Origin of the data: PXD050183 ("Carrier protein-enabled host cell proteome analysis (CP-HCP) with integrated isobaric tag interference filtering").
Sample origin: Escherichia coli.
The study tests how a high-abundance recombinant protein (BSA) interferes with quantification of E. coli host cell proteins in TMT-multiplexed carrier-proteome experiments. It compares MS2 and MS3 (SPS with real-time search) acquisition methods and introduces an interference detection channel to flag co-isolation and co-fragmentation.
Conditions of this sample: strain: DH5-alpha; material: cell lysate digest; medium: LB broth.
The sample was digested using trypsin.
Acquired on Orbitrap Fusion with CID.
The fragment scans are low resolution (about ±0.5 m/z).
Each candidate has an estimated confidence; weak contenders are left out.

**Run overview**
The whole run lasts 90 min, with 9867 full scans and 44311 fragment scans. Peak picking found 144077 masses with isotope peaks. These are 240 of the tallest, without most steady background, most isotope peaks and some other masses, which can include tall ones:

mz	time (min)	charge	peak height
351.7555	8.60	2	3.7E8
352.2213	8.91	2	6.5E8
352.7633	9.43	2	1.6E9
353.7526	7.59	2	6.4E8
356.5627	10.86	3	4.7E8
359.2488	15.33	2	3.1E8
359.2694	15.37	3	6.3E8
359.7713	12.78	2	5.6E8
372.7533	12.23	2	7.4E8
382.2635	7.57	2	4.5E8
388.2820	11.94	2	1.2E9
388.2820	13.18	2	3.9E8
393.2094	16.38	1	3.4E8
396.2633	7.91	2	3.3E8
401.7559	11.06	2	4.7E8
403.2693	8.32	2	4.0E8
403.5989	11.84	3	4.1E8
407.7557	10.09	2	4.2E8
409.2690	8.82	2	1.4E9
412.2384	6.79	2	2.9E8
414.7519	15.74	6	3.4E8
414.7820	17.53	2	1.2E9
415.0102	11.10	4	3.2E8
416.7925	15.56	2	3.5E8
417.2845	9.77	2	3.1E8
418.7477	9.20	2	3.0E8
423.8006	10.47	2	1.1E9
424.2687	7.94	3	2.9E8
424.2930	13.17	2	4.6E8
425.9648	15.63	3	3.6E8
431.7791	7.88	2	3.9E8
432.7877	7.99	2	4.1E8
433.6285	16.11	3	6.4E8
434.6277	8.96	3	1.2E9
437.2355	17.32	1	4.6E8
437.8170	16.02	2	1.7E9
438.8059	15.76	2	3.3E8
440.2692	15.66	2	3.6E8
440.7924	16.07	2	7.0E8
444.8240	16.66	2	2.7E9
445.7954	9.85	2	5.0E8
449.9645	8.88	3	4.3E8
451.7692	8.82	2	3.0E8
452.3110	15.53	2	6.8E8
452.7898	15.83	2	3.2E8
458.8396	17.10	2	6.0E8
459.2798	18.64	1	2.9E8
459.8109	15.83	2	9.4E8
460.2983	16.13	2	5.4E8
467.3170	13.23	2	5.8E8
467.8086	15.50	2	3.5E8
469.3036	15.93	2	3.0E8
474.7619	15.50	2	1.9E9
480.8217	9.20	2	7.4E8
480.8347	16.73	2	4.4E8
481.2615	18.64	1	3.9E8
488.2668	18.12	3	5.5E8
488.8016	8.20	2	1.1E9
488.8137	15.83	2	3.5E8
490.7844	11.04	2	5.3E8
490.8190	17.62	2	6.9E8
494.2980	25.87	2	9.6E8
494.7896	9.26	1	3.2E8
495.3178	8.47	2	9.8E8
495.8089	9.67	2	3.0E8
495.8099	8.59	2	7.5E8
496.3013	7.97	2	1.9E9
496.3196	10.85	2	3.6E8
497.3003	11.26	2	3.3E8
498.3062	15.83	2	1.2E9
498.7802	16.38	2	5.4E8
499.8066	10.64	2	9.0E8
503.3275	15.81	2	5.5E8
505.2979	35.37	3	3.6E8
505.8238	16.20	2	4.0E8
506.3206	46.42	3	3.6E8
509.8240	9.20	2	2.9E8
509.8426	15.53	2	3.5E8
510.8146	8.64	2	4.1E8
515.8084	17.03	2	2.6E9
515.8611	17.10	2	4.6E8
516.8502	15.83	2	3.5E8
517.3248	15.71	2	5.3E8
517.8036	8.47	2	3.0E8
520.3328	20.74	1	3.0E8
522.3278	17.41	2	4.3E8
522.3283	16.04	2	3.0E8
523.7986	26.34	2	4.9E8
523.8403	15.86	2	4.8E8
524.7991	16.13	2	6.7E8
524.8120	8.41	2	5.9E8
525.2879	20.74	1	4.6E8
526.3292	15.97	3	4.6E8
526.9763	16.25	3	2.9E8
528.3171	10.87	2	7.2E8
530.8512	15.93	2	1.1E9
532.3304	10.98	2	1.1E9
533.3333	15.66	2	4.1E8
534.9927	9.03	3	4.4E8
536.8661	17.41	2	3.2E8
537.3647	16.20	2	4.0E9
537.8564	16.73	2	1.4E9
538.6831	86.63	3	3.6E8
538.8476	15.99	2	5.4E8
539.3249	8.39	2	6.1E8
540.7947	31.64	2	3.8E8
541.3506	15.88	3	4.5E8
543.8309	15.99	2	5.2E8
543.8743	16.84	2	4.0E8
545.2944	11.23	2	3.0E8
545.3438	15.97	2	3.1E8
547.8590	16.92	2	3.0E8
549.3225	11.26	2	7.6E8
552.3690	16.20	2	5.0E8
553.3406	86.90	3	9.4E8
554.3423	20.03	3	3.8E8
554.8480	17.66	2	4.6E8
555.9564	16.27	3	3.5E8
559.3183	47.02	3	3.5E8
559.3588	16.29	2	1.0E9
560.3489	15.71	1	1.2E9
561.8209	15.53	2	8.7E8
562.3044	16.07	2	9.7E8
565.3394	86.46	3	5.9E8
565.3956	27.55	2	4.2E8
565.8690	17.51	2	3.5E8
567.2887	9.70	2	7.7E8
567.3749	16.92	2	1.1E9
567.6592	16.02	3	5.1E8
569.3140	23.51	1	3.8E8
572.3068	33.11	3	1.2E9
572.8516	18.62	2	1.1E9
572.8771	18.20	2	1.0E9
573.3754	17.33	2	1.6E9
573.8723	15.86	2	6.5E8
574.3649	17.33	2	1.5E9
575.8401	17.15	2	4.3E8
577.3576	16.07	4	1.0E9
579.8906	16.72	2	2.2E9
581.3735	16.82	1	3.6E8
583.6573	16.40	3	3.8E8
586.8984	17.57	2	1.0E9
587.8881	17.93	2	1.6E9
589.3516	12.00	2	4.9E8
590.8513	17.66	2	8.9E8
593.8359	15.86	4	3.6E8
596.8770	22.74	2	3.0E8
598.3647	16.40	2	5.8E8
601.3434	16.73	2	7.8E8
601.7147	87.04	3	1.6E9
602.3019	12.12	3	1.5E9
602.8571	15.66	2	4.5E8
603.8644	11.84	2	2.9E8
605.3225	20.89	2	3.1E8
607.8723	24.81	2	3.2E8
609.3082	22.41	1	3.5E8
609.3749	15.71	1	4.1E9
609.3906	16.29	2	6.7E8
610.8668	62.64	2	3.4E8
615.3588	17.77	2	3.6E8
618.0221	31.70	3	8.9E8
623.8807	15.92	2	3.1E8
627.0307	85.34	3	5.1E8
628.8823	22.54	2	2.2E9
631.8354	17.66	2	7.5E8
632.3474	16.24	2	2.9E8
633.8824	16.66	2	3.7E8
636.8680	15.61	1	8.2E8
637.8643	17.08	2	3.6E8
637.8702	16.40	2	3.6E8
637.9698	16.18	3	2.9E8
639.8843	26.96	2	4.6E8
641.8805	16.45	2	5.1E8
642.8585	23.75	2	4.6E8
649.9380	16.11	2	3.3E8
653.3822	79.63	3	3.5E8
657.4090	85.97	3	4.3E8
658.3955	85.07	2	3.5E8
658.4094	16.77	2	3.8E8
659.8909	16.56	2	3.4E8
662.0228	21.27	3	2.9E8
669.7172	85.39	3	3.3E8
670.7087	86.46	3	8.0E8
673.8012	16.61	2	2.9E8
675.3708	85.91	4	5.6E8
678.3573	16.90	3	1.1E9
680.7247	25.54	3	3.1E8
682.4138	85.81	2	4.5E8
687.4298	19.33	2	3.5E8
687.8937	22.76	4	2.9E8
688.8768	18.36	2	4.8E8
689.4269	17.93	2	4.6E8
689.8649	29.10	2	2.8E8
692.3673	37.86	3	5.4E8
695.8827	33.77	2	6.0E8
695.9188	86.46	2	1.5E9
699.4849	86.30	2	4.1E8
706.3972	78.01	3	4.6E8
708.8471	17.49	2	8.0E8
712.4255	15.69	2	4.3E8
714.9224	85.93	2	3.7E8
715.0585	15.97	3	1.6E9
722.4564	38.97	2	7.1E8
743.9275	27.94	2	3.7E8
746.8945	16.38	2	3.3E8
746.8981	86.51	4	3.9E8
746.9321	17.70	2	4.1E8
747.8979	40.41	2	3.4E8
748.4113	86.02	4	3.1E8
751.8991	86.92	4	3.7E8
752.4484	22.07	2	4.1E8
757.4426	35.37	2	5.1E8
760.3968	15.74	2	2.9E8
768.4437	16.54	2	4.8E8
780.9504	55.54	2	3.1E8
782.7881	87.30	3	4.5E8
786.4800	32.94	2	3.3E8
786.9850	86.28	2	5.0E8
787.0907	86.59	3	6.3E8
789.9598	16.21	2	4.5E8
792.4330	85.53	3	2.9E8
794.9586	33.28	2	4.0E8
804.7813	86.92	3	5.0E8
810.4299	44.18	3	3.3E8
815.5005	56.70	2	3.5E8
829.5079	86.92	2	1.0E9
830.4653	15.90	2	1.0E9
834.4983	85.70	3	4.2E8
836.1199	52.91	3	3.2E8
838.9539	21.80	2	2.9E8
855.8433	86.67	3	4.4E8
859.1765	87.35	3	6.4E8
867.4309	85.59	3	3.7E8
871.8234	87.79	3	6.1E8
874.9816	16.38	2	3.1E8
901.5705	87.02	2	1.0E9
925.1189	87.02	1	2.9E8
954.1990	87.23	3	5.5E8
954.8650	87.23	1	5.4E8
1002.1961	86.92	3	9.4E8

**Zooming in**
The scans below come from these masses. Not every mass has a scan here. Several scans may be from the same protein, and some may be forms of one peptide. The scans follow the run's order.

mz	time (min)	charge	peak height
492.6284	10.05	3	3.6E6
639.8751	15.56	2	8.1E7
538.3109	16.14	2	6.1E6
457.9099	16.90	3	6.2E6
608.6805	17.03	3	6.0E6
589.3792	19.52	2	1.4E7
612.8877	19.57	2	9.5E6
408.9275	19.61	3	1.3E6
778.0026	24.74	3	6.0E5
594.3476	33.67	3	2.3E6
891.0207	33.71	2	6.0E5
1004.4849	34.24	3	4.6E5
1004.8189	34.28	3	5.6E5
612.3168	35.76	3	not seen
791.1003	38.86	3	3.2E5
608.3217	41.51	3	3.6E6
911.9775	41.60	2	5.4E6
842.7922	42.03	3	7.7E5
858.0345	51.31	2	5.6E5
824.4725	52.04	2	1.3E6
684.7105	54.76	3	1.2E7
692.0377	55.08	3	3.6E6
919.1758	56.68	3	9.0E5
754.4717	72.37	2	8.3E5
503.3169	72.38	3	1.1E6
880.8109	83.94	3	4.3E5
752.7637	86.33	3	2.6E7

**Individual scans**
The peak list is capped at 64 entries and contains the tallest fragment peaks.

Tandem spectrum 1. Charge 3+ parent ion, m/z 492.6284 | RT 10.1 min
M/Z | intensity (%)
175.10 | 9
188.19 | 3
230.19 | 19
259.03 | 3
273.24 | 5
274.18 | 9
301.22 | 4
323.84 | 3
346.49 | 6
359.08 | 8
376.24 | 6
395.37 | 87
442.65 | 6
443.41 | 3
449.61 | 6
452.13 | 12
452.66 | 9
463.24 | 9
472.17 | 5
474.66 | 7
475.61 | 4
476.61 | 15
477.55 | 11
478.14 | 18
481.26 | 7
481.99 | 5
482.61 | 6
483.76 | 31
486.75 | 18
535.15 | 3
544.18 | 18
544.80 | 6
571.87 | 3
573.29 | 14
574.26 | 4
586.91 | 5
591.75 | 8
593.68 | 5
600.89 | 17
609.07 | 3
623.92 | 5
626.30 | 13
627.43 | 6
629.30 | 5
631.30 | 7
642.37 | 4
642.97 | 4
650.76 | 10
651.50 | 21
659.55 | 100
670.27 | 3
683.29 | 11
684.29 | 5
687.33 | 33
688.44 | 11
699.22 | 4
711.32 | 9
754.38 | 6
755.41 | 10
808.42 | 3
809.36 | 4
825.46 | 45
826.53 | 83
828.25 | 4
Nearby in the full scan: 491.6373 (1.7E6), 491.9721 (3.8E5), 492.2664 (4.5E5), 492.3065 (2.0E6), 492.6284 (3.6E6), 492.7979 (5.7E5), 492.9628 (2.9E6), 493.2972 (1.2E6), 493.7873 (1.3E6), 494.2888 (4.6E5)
Fragment assignments: 175.10 y1 | 573.29 y5 | 687.33 y6 | 395.37 b3²⁺ | 452.13 b4²⁺ | 544.18 b6²⁺ | 600.89 b7²⁺ | 651.50 b8²⁺ | 486.75 precursor-H2O³⁺ | 574.26 y5 isotope | 688.44 y6 isotope
Matches:
  [TMT6plex]-K[TMT6plex]SDNPSITR [0.98]
Protein: ATP-dependent Clp protease ATP-binding subunit ClpX (clpX, P0A6H3)

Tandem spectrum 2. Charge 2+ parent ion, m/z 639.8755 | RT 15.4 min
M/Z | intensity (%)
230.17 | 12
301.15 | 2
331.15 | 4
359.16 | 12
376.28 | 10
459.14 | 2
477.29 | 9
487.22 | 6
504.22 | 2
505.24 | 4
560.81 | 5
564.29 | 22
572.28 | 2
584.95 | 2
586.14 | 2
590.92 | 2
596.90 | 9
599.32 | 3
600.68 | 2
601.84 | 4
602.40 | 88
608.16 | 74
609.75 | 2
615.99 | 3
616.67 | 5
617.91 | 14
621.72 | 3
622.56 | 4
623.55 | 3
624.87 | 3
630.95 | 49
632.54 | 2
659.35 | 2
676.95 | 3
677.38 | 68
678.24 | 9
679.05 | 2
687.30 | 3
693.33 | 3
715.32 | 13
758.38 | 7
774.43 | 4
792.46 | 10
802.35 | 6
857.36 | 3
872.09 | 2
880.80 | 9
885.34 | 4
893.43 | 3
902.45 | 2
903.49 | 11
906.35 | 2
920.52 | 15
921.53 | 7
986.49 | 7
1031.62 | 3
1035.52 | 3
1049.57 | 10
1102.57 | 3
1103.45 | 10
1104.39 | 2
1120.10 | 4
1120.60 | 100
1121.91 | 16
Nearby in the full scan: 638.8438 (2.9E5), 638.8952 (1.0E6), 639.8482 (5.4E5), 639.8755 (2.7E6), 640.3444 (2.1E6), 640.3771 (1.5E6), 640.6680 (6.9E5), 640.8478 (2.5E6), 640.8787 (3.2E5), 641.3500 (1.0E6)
Fragment assignments: 376.28 y1 | 477.29 y2 | 564.29 y3 | 677.38 y4 | 792.46 y5 | 920.52 y6 | 359.16 b1 | 487.22 b2 | 602.40 b3 | 715.32 b4 | 802.35 b5 | 659.35 y4-H2O | 902.45 y6-H2O | 885.34 b6-H2O | 331.15 a1 | 903.49 b6 or y6-NH3 | 630.95 precursor-H2O²⁺ | 678.24 y4 isotope | 921.53 y6 isotope
Matches:
  [TMT6plex]-EQDISTK[TMT6plex] [0.99]
Protein: Uracil phosphoribosyltransferase (upp, P0A8F2)

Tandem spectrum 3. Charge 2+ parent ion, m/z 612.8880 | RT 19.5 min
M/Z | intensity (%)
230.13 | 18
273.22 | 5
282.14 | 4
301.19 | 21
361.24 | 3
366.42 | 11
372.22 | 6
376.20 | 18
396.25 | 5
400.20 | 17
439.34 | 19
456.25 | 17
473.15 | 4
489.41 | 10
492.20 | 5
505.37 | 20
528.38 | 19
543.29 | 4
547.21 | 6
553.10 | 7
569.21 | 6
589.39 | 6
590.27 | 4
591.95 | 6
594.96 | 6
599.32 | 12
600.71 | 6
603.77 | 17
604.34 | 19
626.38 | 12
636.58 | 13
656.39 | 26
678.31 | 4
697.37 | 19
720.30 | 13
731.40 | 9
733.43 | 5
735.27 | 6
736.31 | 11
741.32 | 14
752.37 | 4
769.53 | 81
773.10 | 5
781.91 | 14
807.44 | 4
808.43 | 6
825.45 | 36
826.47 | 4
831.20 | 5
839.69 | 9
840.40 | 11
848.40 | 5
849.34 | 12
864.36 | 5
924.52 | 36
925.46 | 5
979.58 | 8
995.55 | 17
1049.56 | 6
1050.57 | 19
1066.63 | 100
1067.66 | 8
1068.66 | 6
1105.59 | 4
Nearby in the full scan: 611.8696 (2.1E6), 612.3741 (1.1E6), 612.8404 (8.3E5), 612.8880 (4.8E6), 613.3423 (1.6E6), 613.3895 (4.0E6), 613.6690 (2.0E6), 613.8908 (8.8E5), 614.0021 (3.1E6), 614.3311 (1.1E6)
Fragment assignments: 456.25 y4 | 626.38 y6 | 697.37 y7 | 825.45 y8 | 924.52 y9 | 301.19 b1 | 400.20 b2 | 528.38 b3 | 599.32 b4 | 656.39 b5 | 769.53 b6 | 979.58 b8 | 1050.57 b9 | 807.44 y8-H2O | 808.43 y8-NH3 | 752.37 b6-NH3 | 848.40 b7-H2O | 273.22 a1 | 372.22 a2 | 603.77 precursor-H2O²⁺ | 826.47 y8 isotope | 925.46 y9 isotope
Matches:
  [TMT6plex]-AVQAGIPLAR [0.99]
Protein: Isoaspartyl dipeptidase (iadA, P39377)

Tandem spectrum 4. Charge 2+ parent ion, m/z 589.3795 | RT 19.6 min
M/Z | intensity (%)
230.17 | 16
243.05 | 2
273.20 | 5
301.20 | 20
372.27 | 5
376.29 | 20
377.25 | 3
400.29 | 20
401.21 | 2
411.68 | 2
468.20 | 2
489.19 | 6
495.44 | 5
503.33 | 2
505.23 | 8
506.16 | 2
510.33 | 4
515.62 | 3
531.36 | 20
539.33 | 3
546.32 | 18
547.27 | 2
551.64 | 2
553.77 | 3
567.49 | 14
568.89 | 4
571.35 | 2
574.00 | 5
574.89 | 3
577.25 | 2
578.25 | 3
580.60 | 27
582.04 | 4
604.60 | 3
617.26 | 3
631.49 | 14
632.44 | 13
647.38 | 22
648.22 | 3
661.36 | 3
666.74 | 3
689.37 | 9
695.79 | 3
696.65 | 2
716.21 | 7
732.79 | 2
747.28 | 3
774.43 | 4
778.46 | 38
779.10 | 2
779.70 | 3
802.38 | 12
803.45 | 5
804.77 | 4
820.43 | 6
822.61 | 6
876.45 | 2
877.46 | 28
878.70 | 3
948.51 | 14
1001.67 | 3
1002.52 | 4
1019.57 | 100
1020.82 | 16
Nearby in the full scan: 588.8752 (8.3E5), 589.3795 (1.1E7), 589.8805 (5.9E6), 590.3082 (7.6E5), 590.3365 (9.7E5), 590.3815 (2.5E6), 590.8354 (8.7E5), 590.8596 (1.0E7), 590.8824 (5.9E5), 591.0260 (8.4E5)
Fragment assignments: 376.29 y1 | 546.32 y3 | 647.38 y4 | 778.46 y5 | 877.46 y6 | 301.20 b1 | 400.29 b2 | 531.36 b3 | 689.37 b5 | 802.38 b6 | 273.20 a1 | 372.27 a2 | 503.33 a3 | 661.36 a5 | 774.43 a6 | 580.60 precursor-H2O²⁺ | 377.25 y1 isotope | 401.21 b2 isotope | 547.27 y3 isotope | 648.22 y4 isotope | 803.45 b6 isotope
Matches:
  [TMT6plex]-AVMTGLK[TMT6plex] [0.99]
Protein: Pyridoxine 5'-phosphate synthase (pdxJ, P0A795)

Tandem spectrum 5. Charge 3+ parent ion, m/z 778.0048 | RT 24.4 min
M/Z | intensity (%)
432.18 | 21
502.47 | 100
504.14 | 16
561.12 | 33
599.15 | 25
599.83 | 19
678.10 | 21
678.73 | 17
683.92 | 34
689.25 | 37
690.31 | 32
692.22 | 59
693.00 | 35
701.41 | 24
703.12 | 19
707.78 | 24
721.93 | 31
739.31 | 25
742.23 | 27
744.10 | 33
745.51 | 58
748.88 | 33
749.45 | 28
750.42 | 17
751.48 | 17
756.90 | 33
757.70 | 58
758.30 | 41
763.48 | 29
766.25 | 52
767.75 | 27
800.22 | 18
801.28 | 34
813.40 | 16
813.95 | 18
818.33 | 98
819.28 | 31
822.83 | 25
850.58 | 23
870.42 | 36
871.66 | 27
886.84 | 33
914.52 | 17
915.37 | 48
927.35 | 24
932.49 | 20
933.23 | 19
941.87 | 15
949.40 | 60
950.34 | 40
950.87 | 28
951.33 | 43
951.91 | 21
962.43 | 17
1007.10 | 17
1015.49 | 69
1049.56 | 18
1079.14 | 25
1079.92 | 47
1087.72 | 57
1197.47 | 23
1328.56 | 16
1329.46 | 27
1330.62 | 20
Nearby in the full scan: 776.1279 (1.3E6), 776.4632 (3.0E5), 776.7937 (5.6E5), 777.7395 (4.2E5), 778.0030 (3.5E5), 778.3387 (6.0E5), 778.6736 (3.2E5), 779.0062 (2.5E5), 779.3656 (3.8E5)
Fragment assignments: none made
Matches: no peptide assigned

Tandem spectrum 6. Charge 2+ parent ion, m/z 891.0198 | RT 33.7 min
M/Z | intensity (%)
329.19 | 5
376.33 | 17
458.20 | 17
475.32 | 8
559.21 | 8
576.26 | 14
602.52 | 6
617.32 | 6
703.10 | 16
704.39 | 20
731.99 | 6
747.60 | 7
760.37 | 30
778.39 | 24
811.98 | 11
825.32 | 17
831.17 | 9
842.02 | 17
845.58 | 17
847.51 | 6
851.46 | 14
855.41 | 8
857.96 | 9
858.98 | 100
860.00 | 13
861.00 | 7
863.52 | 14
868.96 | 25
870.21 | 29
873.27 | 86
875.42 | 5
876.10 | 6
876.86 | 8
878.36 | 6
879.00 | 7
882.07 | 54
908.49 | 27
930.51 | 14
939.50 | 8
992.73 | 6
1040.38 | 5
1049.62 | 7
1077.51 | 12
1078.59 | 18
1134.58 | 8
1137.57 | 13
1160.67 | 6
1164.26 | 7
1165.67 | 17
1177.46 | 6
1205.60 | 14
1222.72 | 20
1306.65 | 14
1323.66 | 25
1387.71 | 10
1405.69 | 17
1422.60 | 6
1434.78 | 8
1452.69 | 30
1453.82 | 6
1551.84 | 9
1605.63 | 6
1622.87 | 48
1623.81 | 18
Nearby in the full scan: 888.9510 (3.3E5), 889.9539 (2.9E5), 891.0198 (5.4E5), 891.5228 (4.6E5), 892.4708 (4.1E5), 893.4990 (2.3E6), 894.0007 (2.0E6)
Fragment assignments: 376.33 y1 | 475.32 y2 | 576.26 y3 | 704.39 y5 | 851.46 y6 | 908.49 y7 | 1078.59 y9 | 1165.67 y10 | 1222.72 y11 | 1323.66 y12 | 1452.69 y13 | 329.19 b1 | 458.20 b2 | 559.21 b3 | 760.37 b6 | 873.27 b7 | 930.51 b8 | 1077.51 b9 | 1134.58 b10 | 1205.60 b11 | 1306.65 b12 | 1405.69 b13 | 1434.78 y13-H2O | 855.41 b7-H2O | 1387.71 b13-H2O | 1049.62 a9 | 882.07 precursor-H2O²⁺ | 1453.82 y13 isotope
Matches:
  [TMT6plex]-VETGSGIGFGATVK[TMT6plex] [0.99]
Protein: ATP-dependent Clp protease ATP-binding subunit ClpX (clpX, P0A6H3)

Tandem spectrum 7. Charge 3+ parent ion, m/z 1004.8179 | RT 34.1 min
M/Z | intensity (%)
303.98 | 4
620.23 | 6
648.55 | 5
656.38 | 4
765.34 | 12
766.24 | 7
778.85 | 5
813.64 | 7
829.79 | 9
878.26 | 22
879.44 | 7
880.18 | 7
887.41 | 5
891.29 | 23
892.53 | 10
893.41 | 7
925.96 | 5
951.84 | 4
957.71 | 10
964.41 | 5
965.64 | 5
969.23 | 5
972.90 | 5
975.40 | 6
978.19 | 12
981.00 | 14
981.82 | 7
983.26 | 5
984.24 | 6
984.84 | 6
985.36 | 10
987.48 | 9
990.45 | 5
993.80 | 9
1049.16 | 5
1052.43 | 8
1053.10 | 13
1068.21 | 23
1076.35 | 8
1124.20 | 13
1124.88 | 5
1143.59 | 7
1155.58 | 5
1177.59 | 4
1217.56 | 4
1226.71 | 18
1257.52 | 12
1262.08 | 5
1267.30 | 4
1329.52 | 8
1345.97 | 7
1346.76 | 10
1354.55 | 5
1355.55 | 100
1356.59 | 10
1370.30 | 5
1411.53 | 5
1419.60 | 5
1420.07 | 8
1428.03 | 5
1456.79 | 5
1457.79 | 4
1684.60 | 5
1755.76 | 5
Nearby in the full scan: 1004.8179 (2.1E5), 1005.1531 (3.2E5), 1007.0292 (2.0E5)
Fragment assignments: 303.98 y2 | 765.34 y7 | 878.26 y8 | 1329.52 y12 | 829.79 y15²⁺ | 887.41 y16²⁺ | 891.29 b6 | 1076.35 b8 | 1354.55 b10 | 1068.21 b17²⁺ | 1124.20 b18²⁺ | 1226.71 b20²⁺ | 1262.08 b21²⁺ | 1355.55 b23²⁺ | 1419.60 b24²⁺ | 1052.43 y19-H2O²⁺ | 1217.56 b20-H2O²⁺ | 1345.97 b23-H2O²⁺ | 766.24 y7 isotope | 879.44 y8 isotope
Matches:
  [TMT6plex]-AYALQDQGYDTVEAN[Deamidated]HQLGFAADER [0.15]
  [TMT6plex]-AYALQDQ[Deamidated]GYDTVEANHQLGFAADER [0.05]
  [TMT6plex]-AYALQDQGYDTVEANHQ[Deamidated]LGFAADER [0.05]
  something else [0.75]
The doubt is over which residue is modified.
Protein: GTP cyclohydrolase-2 (ribA, P0A7I8), if the peptide is right

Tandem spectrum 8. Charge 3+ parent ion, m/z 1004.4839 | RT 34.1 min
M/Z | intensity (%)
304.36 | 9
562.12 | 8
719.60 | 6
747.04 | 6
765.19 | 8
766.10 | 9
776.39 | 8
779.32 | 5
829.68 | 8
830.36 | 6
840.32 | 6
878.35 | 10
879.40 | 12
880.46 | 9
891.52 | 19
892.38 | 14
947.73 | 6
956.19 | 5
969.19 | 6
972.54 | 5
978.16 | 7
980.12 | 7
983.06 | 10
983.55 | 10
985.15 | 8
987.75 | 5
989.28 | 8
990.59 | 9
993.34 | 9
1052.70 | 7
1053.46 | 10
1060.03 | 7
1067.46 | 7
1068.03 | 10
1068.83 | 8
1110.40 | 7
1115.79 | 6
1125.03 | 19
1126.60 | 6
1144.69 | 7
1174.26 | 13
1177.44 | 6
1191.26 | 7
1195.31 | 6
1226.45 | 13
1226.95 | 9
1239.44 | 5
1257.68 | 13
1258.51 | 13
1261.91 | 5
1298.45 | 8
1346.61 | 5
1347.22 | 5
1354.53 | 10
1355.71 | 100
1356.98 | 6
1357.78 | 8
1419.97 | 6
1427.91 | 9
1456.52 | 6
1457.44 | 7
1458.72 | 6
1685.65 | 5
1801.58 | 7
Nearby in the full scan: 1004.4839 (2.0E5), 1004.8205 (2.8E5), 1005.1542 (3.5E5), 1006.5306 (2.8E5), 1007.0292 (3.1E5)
Fragment assignments: 304.36 y2 | 765.19 y7 | 878.35 y8 | 1257.68 y11 | 829.68 y15²⁺ | 1355.71 y24²⁺ | 776.39 b5 | 891.52 b6 | 1067.46 b17²⁺ | 1226.45 b20²⁺ | 1261.91 b21²⁺ | 1126.60 y10-NH3 | 1347.22 y24-H2O²⁺ | 1354.53 b10 or b23²⁺
Matches:
  [TMT6plex]-AYALQDQGYDTVEANHQLGFAADER [0.99]
Protein: GTP cyclohydrolase-2 (ribA, P0A7I8)

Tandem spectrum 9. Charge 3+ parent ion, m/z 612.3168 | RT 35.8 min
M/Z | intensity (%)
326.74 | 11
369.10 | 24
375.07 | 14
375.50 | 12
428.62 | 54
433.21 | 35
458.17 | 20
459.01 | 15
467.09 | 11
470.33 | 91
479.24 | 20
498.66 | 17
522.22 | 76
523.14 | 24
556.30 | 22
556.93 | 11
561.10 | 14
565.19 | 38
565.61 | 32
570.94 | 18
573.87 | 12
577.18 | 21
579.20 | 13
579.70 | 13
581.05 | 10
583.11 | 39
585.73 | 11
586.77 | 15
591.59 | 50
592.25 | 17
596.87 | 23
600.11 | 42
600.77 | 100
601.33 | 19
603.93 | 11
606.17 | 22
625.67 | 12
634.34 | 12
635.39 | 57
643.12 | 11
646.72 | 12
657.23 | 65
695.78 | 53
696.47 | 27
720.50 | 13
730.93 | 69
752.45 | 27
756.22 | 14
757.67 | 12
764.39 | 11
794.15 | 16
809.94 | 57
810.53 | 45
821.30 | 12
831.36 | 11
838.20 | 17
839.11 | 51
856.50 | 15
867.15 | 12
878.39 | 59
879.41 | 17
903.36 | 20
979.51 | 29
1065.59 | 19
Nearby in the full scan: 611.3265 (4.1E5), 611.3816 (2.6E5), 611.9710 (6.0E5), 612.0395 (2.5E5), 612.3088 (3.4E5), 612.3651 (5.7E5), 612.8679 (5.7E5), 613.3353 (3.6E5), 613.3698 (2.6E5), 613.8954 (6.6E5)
Fragment assignments: 375.07 y3 | 522.22 y4 | 635.39 y5 | 821.30 y7 | 878.39 y8 | 979.51 y9 | 583.11 b3 | 856.50 b5 | 428.62 b5²⁺ | 479.24 b6²⁺ | 565.19 b8²⁺ | 600.77 b9²⁺ | 657.23 b10²⁺ | 730.93 b11²⁺ | 556.30 b8-H2O²⁺ | 523.14 y4 isotope | 879.41 y8 isotope
Matches:
  [TMT6plex]-HSEC[Carbamidomethyl]LTGDALFSLR [0.99]
Protein: GTP cyclohydrolase-2 (ribA, P0A7I8)

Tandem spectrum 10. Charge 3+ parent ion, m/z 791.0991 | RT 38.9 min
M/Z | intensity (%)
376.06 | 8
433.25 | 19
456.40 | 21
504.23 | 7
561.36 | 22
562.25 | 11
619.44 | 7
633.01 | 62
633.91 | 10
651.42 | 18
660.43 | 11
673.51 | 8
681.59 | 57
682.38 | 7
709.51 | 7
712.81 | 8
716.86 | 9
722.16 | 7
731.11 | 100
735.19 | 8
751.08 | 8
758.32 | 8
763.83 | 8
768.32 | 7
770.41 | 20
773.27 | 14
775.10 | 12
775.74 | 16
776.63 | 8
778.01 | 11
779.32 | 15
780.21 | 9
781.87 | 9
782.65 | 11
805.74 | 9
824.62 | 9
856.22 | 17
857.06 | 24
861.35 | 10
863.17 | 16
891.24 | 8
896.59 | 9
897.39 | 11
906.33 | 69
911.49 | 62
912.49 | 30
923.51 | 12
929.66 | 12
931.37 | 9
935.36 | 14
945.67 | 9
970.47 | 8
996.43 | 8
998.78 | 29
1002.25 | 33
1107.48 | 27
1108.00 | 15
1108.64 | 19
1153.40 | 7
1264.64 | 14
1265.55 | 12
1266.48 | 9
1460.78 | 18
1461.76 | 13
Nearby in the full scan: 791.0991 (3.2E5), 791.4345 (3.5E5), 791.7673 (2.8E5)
Fragment assignments: 504.23 y2 | 651.42 y3 | 911.49 y5 | 456.40 y5²⁺ | 1264.64 b8 | 633.01 b8²⁺ | 681.59 b9²⁺ | 1460.78 b10 | 731.11 b10²⁺ | 779.32 b11²⁺ | 998.78 b14²⁺ | 722.16 b10-H2O²⁺ | 770.41 b11-H2O²⁺ | 912.49 y5 isotope | 1265.55 b8 isotope | 1461.76 b10 isotope
Matches:
  [TMT6plex]-YRNEETLEPVPYFQK[TMT6plex] [0.99]
Protein: Uracil phosphoribosyltransferase (upp, P0A8F2)

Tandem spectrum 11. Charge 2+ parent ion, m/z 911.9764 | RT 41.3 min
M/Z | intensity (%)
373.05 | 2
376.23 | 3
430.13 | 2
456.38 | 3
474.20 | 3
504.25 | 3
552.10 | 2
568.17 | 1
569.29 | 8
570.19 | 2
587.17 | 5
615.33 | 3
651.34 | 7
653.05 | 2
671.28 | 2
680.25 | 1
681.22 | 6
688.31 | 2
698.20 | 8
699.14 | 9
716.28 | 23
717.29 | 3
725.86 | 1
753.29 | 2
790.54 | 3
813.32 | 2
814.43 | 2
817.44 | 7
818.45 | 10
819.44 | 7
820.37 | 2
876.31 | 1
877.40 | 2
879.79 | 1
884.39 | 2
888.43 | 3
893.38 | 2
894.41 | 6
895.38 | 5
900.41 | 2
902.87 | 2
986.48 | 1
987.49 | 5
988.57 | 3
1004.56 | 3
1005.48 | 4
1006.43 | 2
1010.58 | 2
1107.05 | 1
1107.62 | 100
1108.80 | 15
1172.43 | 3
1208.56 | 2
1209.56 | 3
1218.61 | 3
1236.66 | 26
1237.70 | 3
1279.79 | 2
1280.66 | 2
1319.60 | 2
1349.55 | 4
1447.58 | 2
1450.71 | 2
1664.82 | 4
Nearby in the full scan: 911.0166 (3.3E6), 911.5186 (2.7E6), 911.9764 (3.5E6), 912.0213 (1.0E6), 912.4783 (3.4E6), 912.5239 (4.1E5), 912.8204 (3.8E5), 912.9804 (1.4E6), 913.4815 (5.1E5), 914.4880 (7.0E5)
Relative to scan 10, this peptide measures about 548.34 Da lighter. Shared peaks include that scan's y2 and y3. Moved by the same mass: scan 10's b8 to 716.28 (b6 here).
Fragment assignments: 376.23 y1 | 504.25 y2 | 651.34 y3 | 814.43 y4 | 1107.62 y7 | 1236.66 y8 | 790.54 y11²⁺ | 373.05 b3 | 474.20 b4 | 587.17 b5 | 716.28 b6 | 813.32 b7 | 1172.43 b10 | 1319.60 b11 | 1447.58 b12 | 1218.61 y8-H2O | 569.29 b5-H2O | 698.20 b6-H2O | 699.14 b6-NH3 | 902.87 precursor-H2O²⁺ | 717.29 b6 isotope | 1108.80 y7 isotope | 1237.70 y8 isotope
Matches:
  NEETLEPVPYFQK[TMT6plex] [0.99]
Protein: Uracil phosphoribosyltransferase (upp, P0A8F2)

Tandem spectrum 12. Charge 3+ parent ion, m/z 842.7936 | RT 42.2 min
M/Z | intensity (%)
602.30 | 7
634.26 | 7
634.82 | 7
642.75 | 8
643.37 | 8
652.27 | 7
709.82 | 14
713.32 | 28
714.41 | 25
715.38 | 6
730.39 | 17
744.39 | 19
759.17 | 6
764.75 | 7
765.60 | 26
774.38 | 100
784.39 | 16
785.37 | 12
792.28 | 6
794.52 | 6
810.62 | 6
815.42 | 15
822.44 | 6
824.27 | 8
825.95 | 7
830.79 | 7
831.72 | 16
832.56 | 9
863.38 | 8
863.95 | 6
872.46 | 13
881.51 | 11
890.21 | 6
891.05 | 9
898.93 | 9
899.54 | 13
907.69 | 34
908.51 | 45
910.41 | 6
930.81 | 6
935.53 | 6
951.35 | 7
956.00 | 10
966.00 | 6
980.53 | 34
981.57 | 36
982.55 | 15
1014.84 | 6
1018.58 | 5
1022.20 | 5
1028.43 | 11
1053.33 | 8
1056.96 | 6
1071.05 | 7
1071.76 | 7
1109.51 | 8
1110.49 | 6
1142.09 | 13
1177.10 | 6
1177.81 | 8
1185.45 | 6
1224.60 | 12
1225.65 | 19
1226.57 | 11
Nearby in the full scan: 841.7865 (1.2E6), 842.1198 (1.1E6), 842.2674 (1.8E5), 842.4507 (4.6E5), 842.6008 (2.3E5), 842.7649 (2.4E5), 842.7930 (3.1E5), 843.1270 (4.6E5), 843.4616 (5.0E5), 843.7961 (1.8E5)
Fragment assignments: 713.32 y7 | 784.39 y8 | 980.53 y10 | 1109.51 y11 | 1224.60 y12 | 1028.43 y20²⁺ | 709.82 b12²⁺ | 774.38 b13²⁺ | 822.44 b14²⁺ | 872.46 b15²⁺ | 907.69 b16²⁺ | 956.00 b17²⁺ | 1110.49 y11 isotope
Matches:
  K[TMT6plex]GGTIDITSSIDEPVAPAEGIAR [0.80]
  something else [0.20]
Protein: Isoaspartyl dipeptidase (iadA, P39377), if the peptide is right

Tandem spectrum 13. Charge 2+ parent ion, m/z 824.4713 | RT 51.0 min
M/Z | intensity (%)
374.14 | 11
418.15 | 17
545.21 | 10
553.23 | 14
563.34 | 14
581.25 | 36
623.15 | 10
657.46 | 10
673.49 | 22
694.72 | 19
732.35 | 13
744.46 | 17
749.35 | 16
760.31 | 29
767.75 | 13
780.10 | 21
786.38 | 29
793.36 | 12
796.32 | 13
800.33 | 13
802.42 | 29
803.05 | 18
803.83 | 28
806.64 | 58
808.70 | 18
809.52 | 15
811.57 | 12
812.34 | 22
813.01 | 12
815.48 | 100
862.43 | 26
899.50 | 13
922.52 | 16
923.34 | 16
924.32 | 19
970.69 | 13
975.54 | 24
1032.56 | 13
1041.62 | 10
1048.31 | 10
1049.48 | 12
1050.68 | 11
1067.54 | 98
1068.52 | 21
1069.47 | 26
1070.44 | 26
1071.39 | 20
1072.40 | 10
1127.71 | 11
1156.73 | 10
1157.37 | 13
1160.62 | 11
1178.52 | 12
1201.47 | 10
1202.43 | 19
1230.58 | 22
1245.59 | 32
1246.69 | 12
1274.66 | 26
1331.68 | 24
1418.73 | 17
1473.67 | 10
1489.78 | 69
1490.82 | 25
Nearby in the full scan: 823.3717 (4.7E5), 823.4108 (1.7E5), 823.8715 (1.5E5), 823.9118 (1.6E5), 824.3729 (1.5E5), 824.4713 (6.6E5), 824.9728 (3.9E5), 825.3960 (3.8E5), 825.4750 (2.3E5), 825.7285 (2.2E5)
Fragment assignments: 374.14 y3 | 786.38 y7 | 899.50 y8 | 1067.54 y10 | 1230.58 y11 | 1331.68 y12 | 418.15 b2 | 581.25 b3 | 749.35 b5 | 862.43 b6 | 975.54 b7 | 1032.56 b8 | 1274.66 b10 | 1473.67 b12 | 563.34 b3-H2O | 553.23 a3 | 815.48 precursor-H2O²⁺ | 1068.52 y10 isotope
Matches:
  [TMT6plex]-STYPALLGLEQAR [0.99]
Protein: Farnesyl diphosphate synthase (ispA, P22939)

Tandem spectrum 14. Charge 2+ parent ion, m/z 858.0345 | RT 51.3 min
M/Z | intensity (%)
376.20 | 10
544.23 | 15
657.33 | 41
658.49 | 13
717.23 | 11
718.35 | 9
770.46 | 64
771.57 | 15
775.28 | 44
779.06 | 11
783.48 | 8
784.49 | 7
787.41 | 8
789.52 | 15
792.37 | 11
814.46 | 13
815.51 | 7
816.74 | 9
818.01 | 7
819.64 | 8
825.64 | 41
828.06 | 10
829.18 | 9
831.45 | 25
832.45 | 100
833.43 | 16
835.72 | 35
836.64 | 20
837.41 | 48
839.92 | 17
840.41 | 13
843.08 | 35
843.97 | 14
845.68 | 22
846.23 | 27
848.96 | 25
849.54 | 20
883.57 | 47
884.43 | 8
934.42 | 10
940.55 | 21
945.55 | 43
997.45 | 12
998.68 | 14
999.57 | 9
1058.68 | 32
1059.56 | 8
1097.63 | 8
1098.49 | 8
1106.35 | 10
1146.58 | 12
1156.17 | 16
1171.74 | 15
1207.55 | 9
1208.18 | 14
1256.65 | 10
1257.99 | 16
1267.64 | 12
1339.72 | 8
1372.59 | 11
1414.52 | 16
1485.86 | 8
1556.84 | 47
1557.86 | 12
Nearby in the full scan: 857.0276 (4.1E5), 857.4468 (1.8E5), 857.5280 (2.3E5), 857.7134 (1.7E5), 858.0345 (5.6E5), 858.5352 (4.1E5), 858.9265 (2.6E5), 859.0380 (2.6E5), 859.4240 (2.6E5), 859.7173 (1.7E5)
Fragment assignments: 376.20 y1 | 775.28 y6 | 832.45 y7 | 945.55 y8 | 1058.68 y9 | 1171.74 y10 | 544.23 b3 | 657.33 b4 | 770.46 b5 | 883.57 b6 | 940.55 b7 | 1339.72 b12 | 814.46 y7-H2O | 848.96 precursor-H2O²⁺ | 658.49 b4 isotope | 771.57 b5 isotope | 833.43 y7 isotope | 884.43 b6 isotope | 1059.56 y9 isotope
Matches:
  [TMT6plex]-SNILLIGPTGSGK[TMT6plex] [0.99]
Protein: ATP-dependent Clp protease ATP-binding subunit ClpX (clpX, P0A6H3)

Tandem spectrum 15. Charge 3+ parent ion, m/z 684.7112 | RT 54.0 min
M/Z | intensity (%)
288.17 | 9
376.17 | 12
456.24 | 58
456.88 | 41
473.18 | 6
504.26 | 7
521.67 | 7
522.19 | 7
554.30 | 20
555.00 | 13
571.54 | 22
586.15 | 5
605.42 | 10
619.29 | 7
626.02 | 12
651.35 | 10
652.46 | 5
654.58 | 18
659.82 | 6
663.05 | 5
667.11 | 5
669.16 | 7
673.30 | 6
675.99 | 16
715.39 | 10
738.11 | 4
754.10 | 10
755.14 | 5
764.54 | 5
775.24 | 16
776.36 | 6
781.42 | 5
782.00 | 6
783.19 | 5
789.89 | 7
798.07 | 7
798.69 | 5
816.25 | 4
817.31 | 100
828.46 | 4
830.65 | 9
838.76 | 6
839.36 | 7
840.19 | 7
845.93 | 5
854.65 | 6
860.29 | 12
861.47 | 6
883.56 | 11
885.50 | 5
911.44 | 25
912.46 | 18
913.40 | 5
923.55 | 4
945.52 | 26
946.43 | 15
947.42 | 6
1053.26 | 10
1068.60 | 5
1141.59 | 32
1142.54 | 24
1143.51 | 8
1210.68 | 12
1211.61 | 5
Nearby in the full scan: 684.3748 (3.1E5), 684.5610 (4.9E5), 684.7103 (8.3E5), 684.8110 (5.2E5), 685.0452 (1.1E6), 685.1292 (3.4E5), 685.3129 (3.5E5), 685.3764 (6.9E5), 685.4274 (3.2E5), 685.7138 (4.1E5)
Compared with scan 11, this peptide measures about 229.17 Da heavier. Shared peaks include scan 11's y1, y2 and y3. Moved by the same mass: that scan's b5 to 816.25, b6 to 945.52.
Fragment assignments: 376.17 y1 | 504.26 y2 | 651.35 y3 | 911.44 y5 | 554.30 y7²⁺ | 473.18 b2 | 816.25 b5 | 945.52 b6 | 1141.59 b8 | 571.54 b8²⁺ | 775.24 b11²⁺ | 781.42 y11-H2O²⁺ | 845.93 y12-H2O²⁺ | 456.24 y5²⁺ or b2-NH3 | 652.46 y3 isotope | 912.46 y5 isotope | 946.43 b6 isotope | 1142.54 b8 isotope
Matches:
  [TMT6plex]-NEETLEPVPYFQK[TMT6plex] [0.99]
Protein: Uracil phosphoribosyltransferase (upp, P0A8F2)

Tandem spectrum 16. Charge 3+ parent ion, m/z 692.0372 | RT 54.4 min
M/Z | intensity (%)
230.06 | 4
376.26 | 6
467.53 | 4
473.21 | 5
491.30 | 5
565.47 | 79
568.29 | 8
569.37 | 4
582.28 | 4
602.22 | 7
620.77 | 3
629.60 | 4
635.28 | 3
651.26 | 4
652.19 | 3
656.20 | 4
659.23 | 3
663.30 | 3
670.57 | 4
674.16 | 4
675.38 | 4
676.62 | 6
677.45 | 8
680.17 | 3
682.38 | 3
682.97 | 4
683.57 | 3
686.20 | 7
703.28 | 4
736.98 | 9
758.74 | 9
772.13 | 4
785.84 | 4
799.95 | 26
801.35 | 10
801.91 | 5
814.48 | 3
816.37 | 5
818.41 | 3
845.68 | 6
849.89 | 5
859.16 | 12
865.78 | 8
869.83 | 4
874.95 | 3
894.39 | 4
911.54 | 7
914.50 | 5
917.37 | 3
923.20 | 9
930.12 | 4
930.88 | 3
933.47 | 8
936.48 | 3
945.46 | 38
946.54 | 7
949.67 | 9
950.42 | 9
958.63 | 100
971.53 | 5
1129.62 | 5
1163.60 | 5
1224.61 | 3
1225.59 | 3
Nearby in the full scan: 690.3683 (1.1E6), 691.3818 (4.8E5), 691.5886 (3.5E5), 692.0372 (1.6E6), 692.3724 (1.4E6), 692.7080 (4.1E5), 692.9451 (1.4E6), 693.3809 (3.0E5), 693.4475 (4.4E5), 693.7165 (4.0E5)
Fragment assignments: none made
Matches: unassigned

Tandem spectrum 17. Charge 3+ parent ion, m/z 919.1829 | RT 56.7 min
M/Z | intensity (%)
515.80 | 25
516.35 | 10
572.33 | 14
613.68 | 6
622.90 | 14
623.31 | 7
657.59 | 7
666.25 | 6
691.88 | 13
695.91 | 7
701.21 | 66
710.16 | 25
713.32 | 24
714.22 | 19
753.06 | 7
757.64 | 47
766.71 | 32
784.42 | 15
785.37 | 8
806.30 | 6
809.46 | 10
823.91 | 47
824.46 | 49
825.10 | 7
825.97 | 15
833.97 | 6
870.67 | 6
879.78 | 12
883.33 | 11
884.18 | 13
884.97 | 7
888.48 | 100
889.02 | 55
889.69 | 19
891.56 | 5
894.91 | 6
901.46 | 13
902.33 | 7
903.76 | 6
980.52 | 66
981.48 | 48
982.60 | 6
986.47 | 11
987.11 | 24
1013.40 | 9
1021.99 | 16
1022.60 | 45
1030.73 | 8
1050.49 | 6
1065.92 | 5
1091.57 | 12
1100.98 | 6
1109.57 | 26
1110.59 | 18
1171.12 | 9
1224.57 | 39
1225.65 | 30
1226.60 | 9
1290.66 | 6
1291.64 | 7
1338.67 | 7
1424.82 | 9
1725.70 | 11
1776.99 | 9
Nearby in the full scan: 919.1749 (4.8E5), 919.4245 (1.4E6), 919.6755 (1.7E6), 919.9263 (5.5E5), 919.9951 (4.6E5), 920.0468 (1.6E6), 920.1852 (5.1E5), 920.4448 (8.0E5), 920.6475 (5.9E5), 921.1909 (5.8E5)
Fragment assignments: 713.32 y7 | 784.42 y8 | 883.33 y9 | 980.52 y10 | 1109.57 y11 | 1224.57 y12 | 1424.82 y14 | 1030.73 b6 | 515.80 b6²⁺ | 572.33 b7²⁺ | 622.90 b8²⁺ | 710.16 b10²⁺ | 766.71 b11²⁺ | 824.46 b12²⁺ | 888.48 b13²⁺ | 986.47 b15²⁺ | 1021.99 b16²⁺ | 1171.12 b19²⁺ | 1291.64 b22²⁺ | 1091.57 y11-H2O | 757.64 b11-H2O²⁺ | 981.48 y10 isotope | 1110.59 y11 isotope | 1225.65 y12 isotope
Matches:
  [TMT6plex]-K[TMT6plex]GGTIDITSSIDEPVAPAEGIAR [0.99]
Protein: Isoaspartyl dipeptidase (iadA, P39377)

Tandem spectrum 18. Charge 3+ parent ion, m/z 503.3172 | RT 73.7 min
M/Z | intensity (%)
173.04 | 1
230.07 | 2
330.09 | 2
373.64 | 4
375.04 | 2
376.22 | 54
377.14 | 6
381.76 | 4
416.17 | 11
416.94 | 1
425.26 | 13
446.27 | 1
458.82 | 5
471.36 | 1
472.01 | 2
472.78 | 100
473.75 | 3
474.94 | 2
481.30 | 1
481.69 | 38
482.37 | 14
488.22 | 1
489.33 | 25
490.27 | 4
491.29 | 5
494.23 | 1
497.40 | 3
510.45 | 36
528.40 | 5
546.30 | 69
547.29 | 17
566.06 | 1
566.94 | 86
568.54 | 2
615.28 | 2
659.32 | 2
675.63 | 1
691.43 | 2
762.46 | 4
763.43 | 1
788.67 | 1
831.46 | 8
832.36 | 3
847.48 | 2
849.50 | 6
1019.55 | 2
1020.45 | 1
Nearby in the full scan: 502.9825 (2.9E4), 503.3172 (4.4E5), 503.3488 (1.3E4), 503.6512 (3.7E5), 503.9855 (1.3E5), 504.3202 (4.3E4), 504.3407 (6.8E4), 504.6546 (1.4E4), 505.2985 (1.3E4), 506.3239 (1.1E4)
Fragment assignments: 376.22 y1 | 489.33 y2 | 546.30 y3 | 691.43 b5 | 762.46 b6 | 381.76 b6²⁺ | 849.50 b7 | 425.26 b7²⁺ | 481.69 b8²⁺ | 1019.55 b9 | 510.45 b9²⁺ | 566.94 b10²⁺ | 528.40 y3-H2O | 831.46 b7-H2O | 416.17 b7-H2O²⁺ | 472.78 b8-H2O²⁺ | 497.40 precursor-H2O³⁺ | 377.14 y1 isotope | 490.27 y2 isotope | 547.29 y3 isotope | 763.43 b6 isotope | 832.36 b7-H2O isotope | 1020.45 b9 isotope
Matches:
  [TMT6plex]-AATFAASLGLK[TMT6plex] [0.99]
Protein: Pyridoxine 5'-phosphate synthase (pdxJ, P0A795)

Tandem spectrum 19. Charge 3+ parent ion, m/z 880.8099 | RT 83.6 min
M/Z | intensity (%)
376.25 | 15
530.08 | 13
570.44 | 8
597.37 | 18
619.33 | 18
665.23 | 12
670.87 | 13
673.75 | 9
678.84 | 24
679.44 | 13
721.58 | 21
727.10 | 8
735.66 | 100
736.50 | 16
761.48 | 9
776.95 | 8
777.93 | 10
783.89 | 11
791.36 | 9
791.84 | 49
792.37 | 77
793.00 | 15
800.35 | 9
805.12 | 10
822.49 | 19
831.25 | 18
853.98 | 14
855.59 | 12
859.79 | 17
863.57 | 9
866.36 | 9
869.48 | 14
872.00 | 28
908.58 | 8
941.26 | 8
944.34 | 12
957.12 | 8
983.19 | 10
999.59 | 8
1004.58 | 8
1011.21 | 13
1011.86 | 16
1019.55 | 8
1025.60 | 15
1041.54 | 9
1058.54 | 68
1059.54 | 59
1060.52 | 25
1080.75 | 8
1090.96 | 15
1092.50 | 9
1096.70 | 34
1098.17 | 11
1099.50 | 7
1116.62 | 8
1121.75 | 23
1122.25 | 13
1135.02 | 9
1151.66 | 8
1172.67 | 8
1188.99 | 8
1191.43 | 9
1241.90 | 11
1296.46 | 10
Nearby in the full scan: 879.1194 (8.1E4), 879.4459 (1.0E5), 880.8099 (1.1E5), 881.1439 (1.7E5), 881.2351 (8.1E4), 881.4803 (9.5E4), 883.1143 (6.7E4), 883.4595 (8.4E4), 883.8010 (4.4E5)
Fragment assignments: 376.25 y1 | 619.33 y4 | 791.36 y6 | 1058.54 y9 | 1092.50 y19²⁺ | 597.37 b9²⁺ | 678.84 b10²⁺ | 735.66 b11²⁺ | 792.37 b12²⁺ | 1011.86 b17²⁺ | 1041.54 y9-NH3 | 999.59 b7 or y17²⁺
Matches:
  [TMT6plex]-IDQGLNEHGYIIPGLGDAGDK[TMT6plex] [0.90]
Protein: Uracil phosphoribosyltransferase (upp, P0A8F2)

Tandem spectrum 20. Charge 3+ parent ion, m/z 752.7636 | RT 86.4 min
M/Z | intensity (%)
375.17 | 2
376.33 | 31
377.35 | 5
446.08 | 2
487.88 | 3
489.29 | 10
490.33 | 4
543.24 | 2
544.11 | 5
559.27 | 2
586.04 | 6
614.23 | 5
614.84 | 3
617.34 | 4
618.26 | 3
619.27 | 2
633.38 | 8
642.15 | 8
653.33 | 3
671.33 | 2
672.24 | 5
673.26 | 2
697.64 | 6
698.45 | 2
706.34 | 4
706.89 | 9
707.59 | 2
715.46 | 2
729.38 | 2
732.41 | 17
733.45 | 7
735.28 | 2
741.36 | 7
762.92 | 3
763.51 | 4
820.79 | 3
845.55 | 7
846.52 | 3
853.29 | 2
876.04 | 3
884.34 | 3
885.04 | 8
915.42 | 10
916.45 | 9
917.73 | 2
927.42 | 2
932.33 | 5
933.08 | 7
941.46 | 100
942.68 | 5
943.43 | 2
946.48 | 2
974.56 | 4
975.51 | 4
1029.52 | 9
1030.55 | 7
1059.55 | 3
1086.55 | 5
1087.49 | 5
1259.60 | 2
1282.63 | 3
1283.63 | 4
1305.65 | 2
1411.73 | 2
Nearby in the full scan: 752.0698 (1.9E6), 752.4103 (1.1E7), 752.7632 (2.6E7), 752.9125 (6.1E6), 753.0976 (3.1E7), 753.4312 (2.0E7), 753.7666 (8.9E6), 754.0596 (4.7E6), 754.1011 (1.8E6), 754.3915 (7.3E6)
Fragment assignments: 376.33 y1 | 489.29 y2 | 617.34 y3 | 732.41 y4 | 845.55 y5 | 974.56 y6 | 487.88 y6²⁺ | 586.04 y8²⁺ | 614.23 y9²⁺ | 671.33 y10²⁺ | 543.24 b3 | 729.38 b5 | 915.42 b6 | 1029.52 b7 | 1086.55 b8 | 1282.63 b10 | 642.15 b10²⁺ | 1411.73 b11 | 706.34 b11²⁺ | 762.92 b12²⁺ | 941.46 b15²⁺ | 715.46 y4-NH3 | 377.35 y1 isotope | 490.33 y2 isotope | 733.45 y4 isotope | 846.52 y5 isotope | 1030.55 b7 isotope
Matches:
  [TMT6plex]-VTIEGWNGPVEIDQIK[TMT6plex] [0.99]
Protein: Uracil phosphoribosyltransferase (upp, P0A8F2)

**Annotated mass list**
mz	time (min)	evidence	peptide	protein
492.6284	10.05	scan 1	[TMT6plex]-K[TMT6plex]SDNPSITR	clpX
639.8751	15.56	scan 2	[TMT6plex]-EQDISTK[TMT6plex]	upp
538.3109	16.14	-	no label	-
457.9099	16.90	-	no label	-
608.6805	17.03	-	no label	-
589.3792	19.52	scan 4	[TMT6plex]-AVMTGLK[TMT6plex]	pdxJ
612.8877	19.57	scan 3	[TMT6plex]-AVQAGIPLAR	iadA
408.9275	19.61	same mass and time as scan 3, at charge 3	[TMT6plex]-AVQAGIPLAR	iadA
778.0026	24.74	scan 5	no label	-
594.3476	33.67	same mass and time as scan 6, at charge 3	[TMT6plex]-VETGSGIGFGATVK[TMT6plex]	clpX
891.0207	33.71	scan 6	[TMT6plex]-VETGSGIGFGATVK[TMT6plex]	clpX
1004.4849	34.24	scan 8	[TMT6plex]-AYALQDQGYDTVEANHQLGFAADER	ribA
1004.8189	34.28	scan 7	[TMT6plex]-AYALQDQGYDTVEAN[Deamidated]HQLGFAADER (only a guess)	ribA, if the peptide is right
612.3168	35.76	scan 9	[TMT6plex]-HSEC[Carbamidomethyl]LTGDALFSLR	ribA
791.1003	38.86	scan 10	[TMT6plex]-YRNEETLEPVPYFQK[TMT6plex]	upp
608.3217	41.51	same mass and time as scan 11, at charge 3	NEETLEPVPYFQK[TMT6plex]	upp
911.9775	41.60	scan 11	NEETLEPVPYFQK[TMT6plex]	upp
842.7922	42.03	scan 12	K[TMT6plex]GGTIDITSSIDEPVAPAEGIAR (uncertain)	iadA, if the peptide is right
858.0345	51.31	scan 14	[TMT6plex]-SNILLIGPTGSGK[TMT6plex]	clpX
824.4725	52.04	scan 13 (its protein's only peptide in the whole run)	[TMT6plex]-STYPALLGLEQAR	ispA (rests on one peptide)
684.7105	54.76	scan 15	[TMT6plex]-NEETLEPVPYFQK[TMT6plex]	upp
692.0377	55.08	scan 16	no label	-
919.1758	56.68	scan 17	[TMT6plex]-K[TMT6plex]GGTIDITSSIDEPVAPAEGIAR	iadA
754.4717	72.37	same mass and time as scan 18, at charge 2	[TMT6plex]-AATFAASLGLK[TMT6plex]	pdxJ
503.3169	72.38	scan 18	[TMT6plex]-AATFAASLGLK[TMT6plex]	pdxJ
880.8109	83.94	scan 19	[TMT6plex]-IDQGLNEHGYIIPGLGDAGDK[TMT6plex]	upp
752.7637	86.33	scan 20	[TMT6plex]-VTIEGWNGPVEIDQIK[TMT6plex]	upp

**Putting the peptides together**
- Scans 1, 6 and 14: 3 peptides of ATP-dependent Clp protease ATP-binding subunit ClpX (clpX, P0A6H3). These scans cover residues 113-125, 192-200 and 262-275 of its 424 residues.
- Scans 2, 10, 11, 15, 19 and 20: 5 peptides of Uracil phosphoribosyltransferase (upp, P0A8F2). These scans cover residues 20-26, 52-67, 102-116 and 183-203 of its 208 residues.
- Scans 3 and 17: 2 peptides of Isoaspartyl dipeptidase (iadA, P39377). These scans cover residues 247-279 of its 390 residues. Scan 12 may belong here too.
- Scans 4 and 18: 2 peptides of Pyridoxine 5'-phosphate synthase (pdxJ, P0A795). These scans cover residues 178-188 and 222-228 of its 243 residues.
- Scans 8 and 9: 2 peptides of GTP cyclohydrolase-2 (ribA, P0A7I8). These scans cover residues 51-64 and 104-128 of its 196 residues. Scan 7 may belong here too.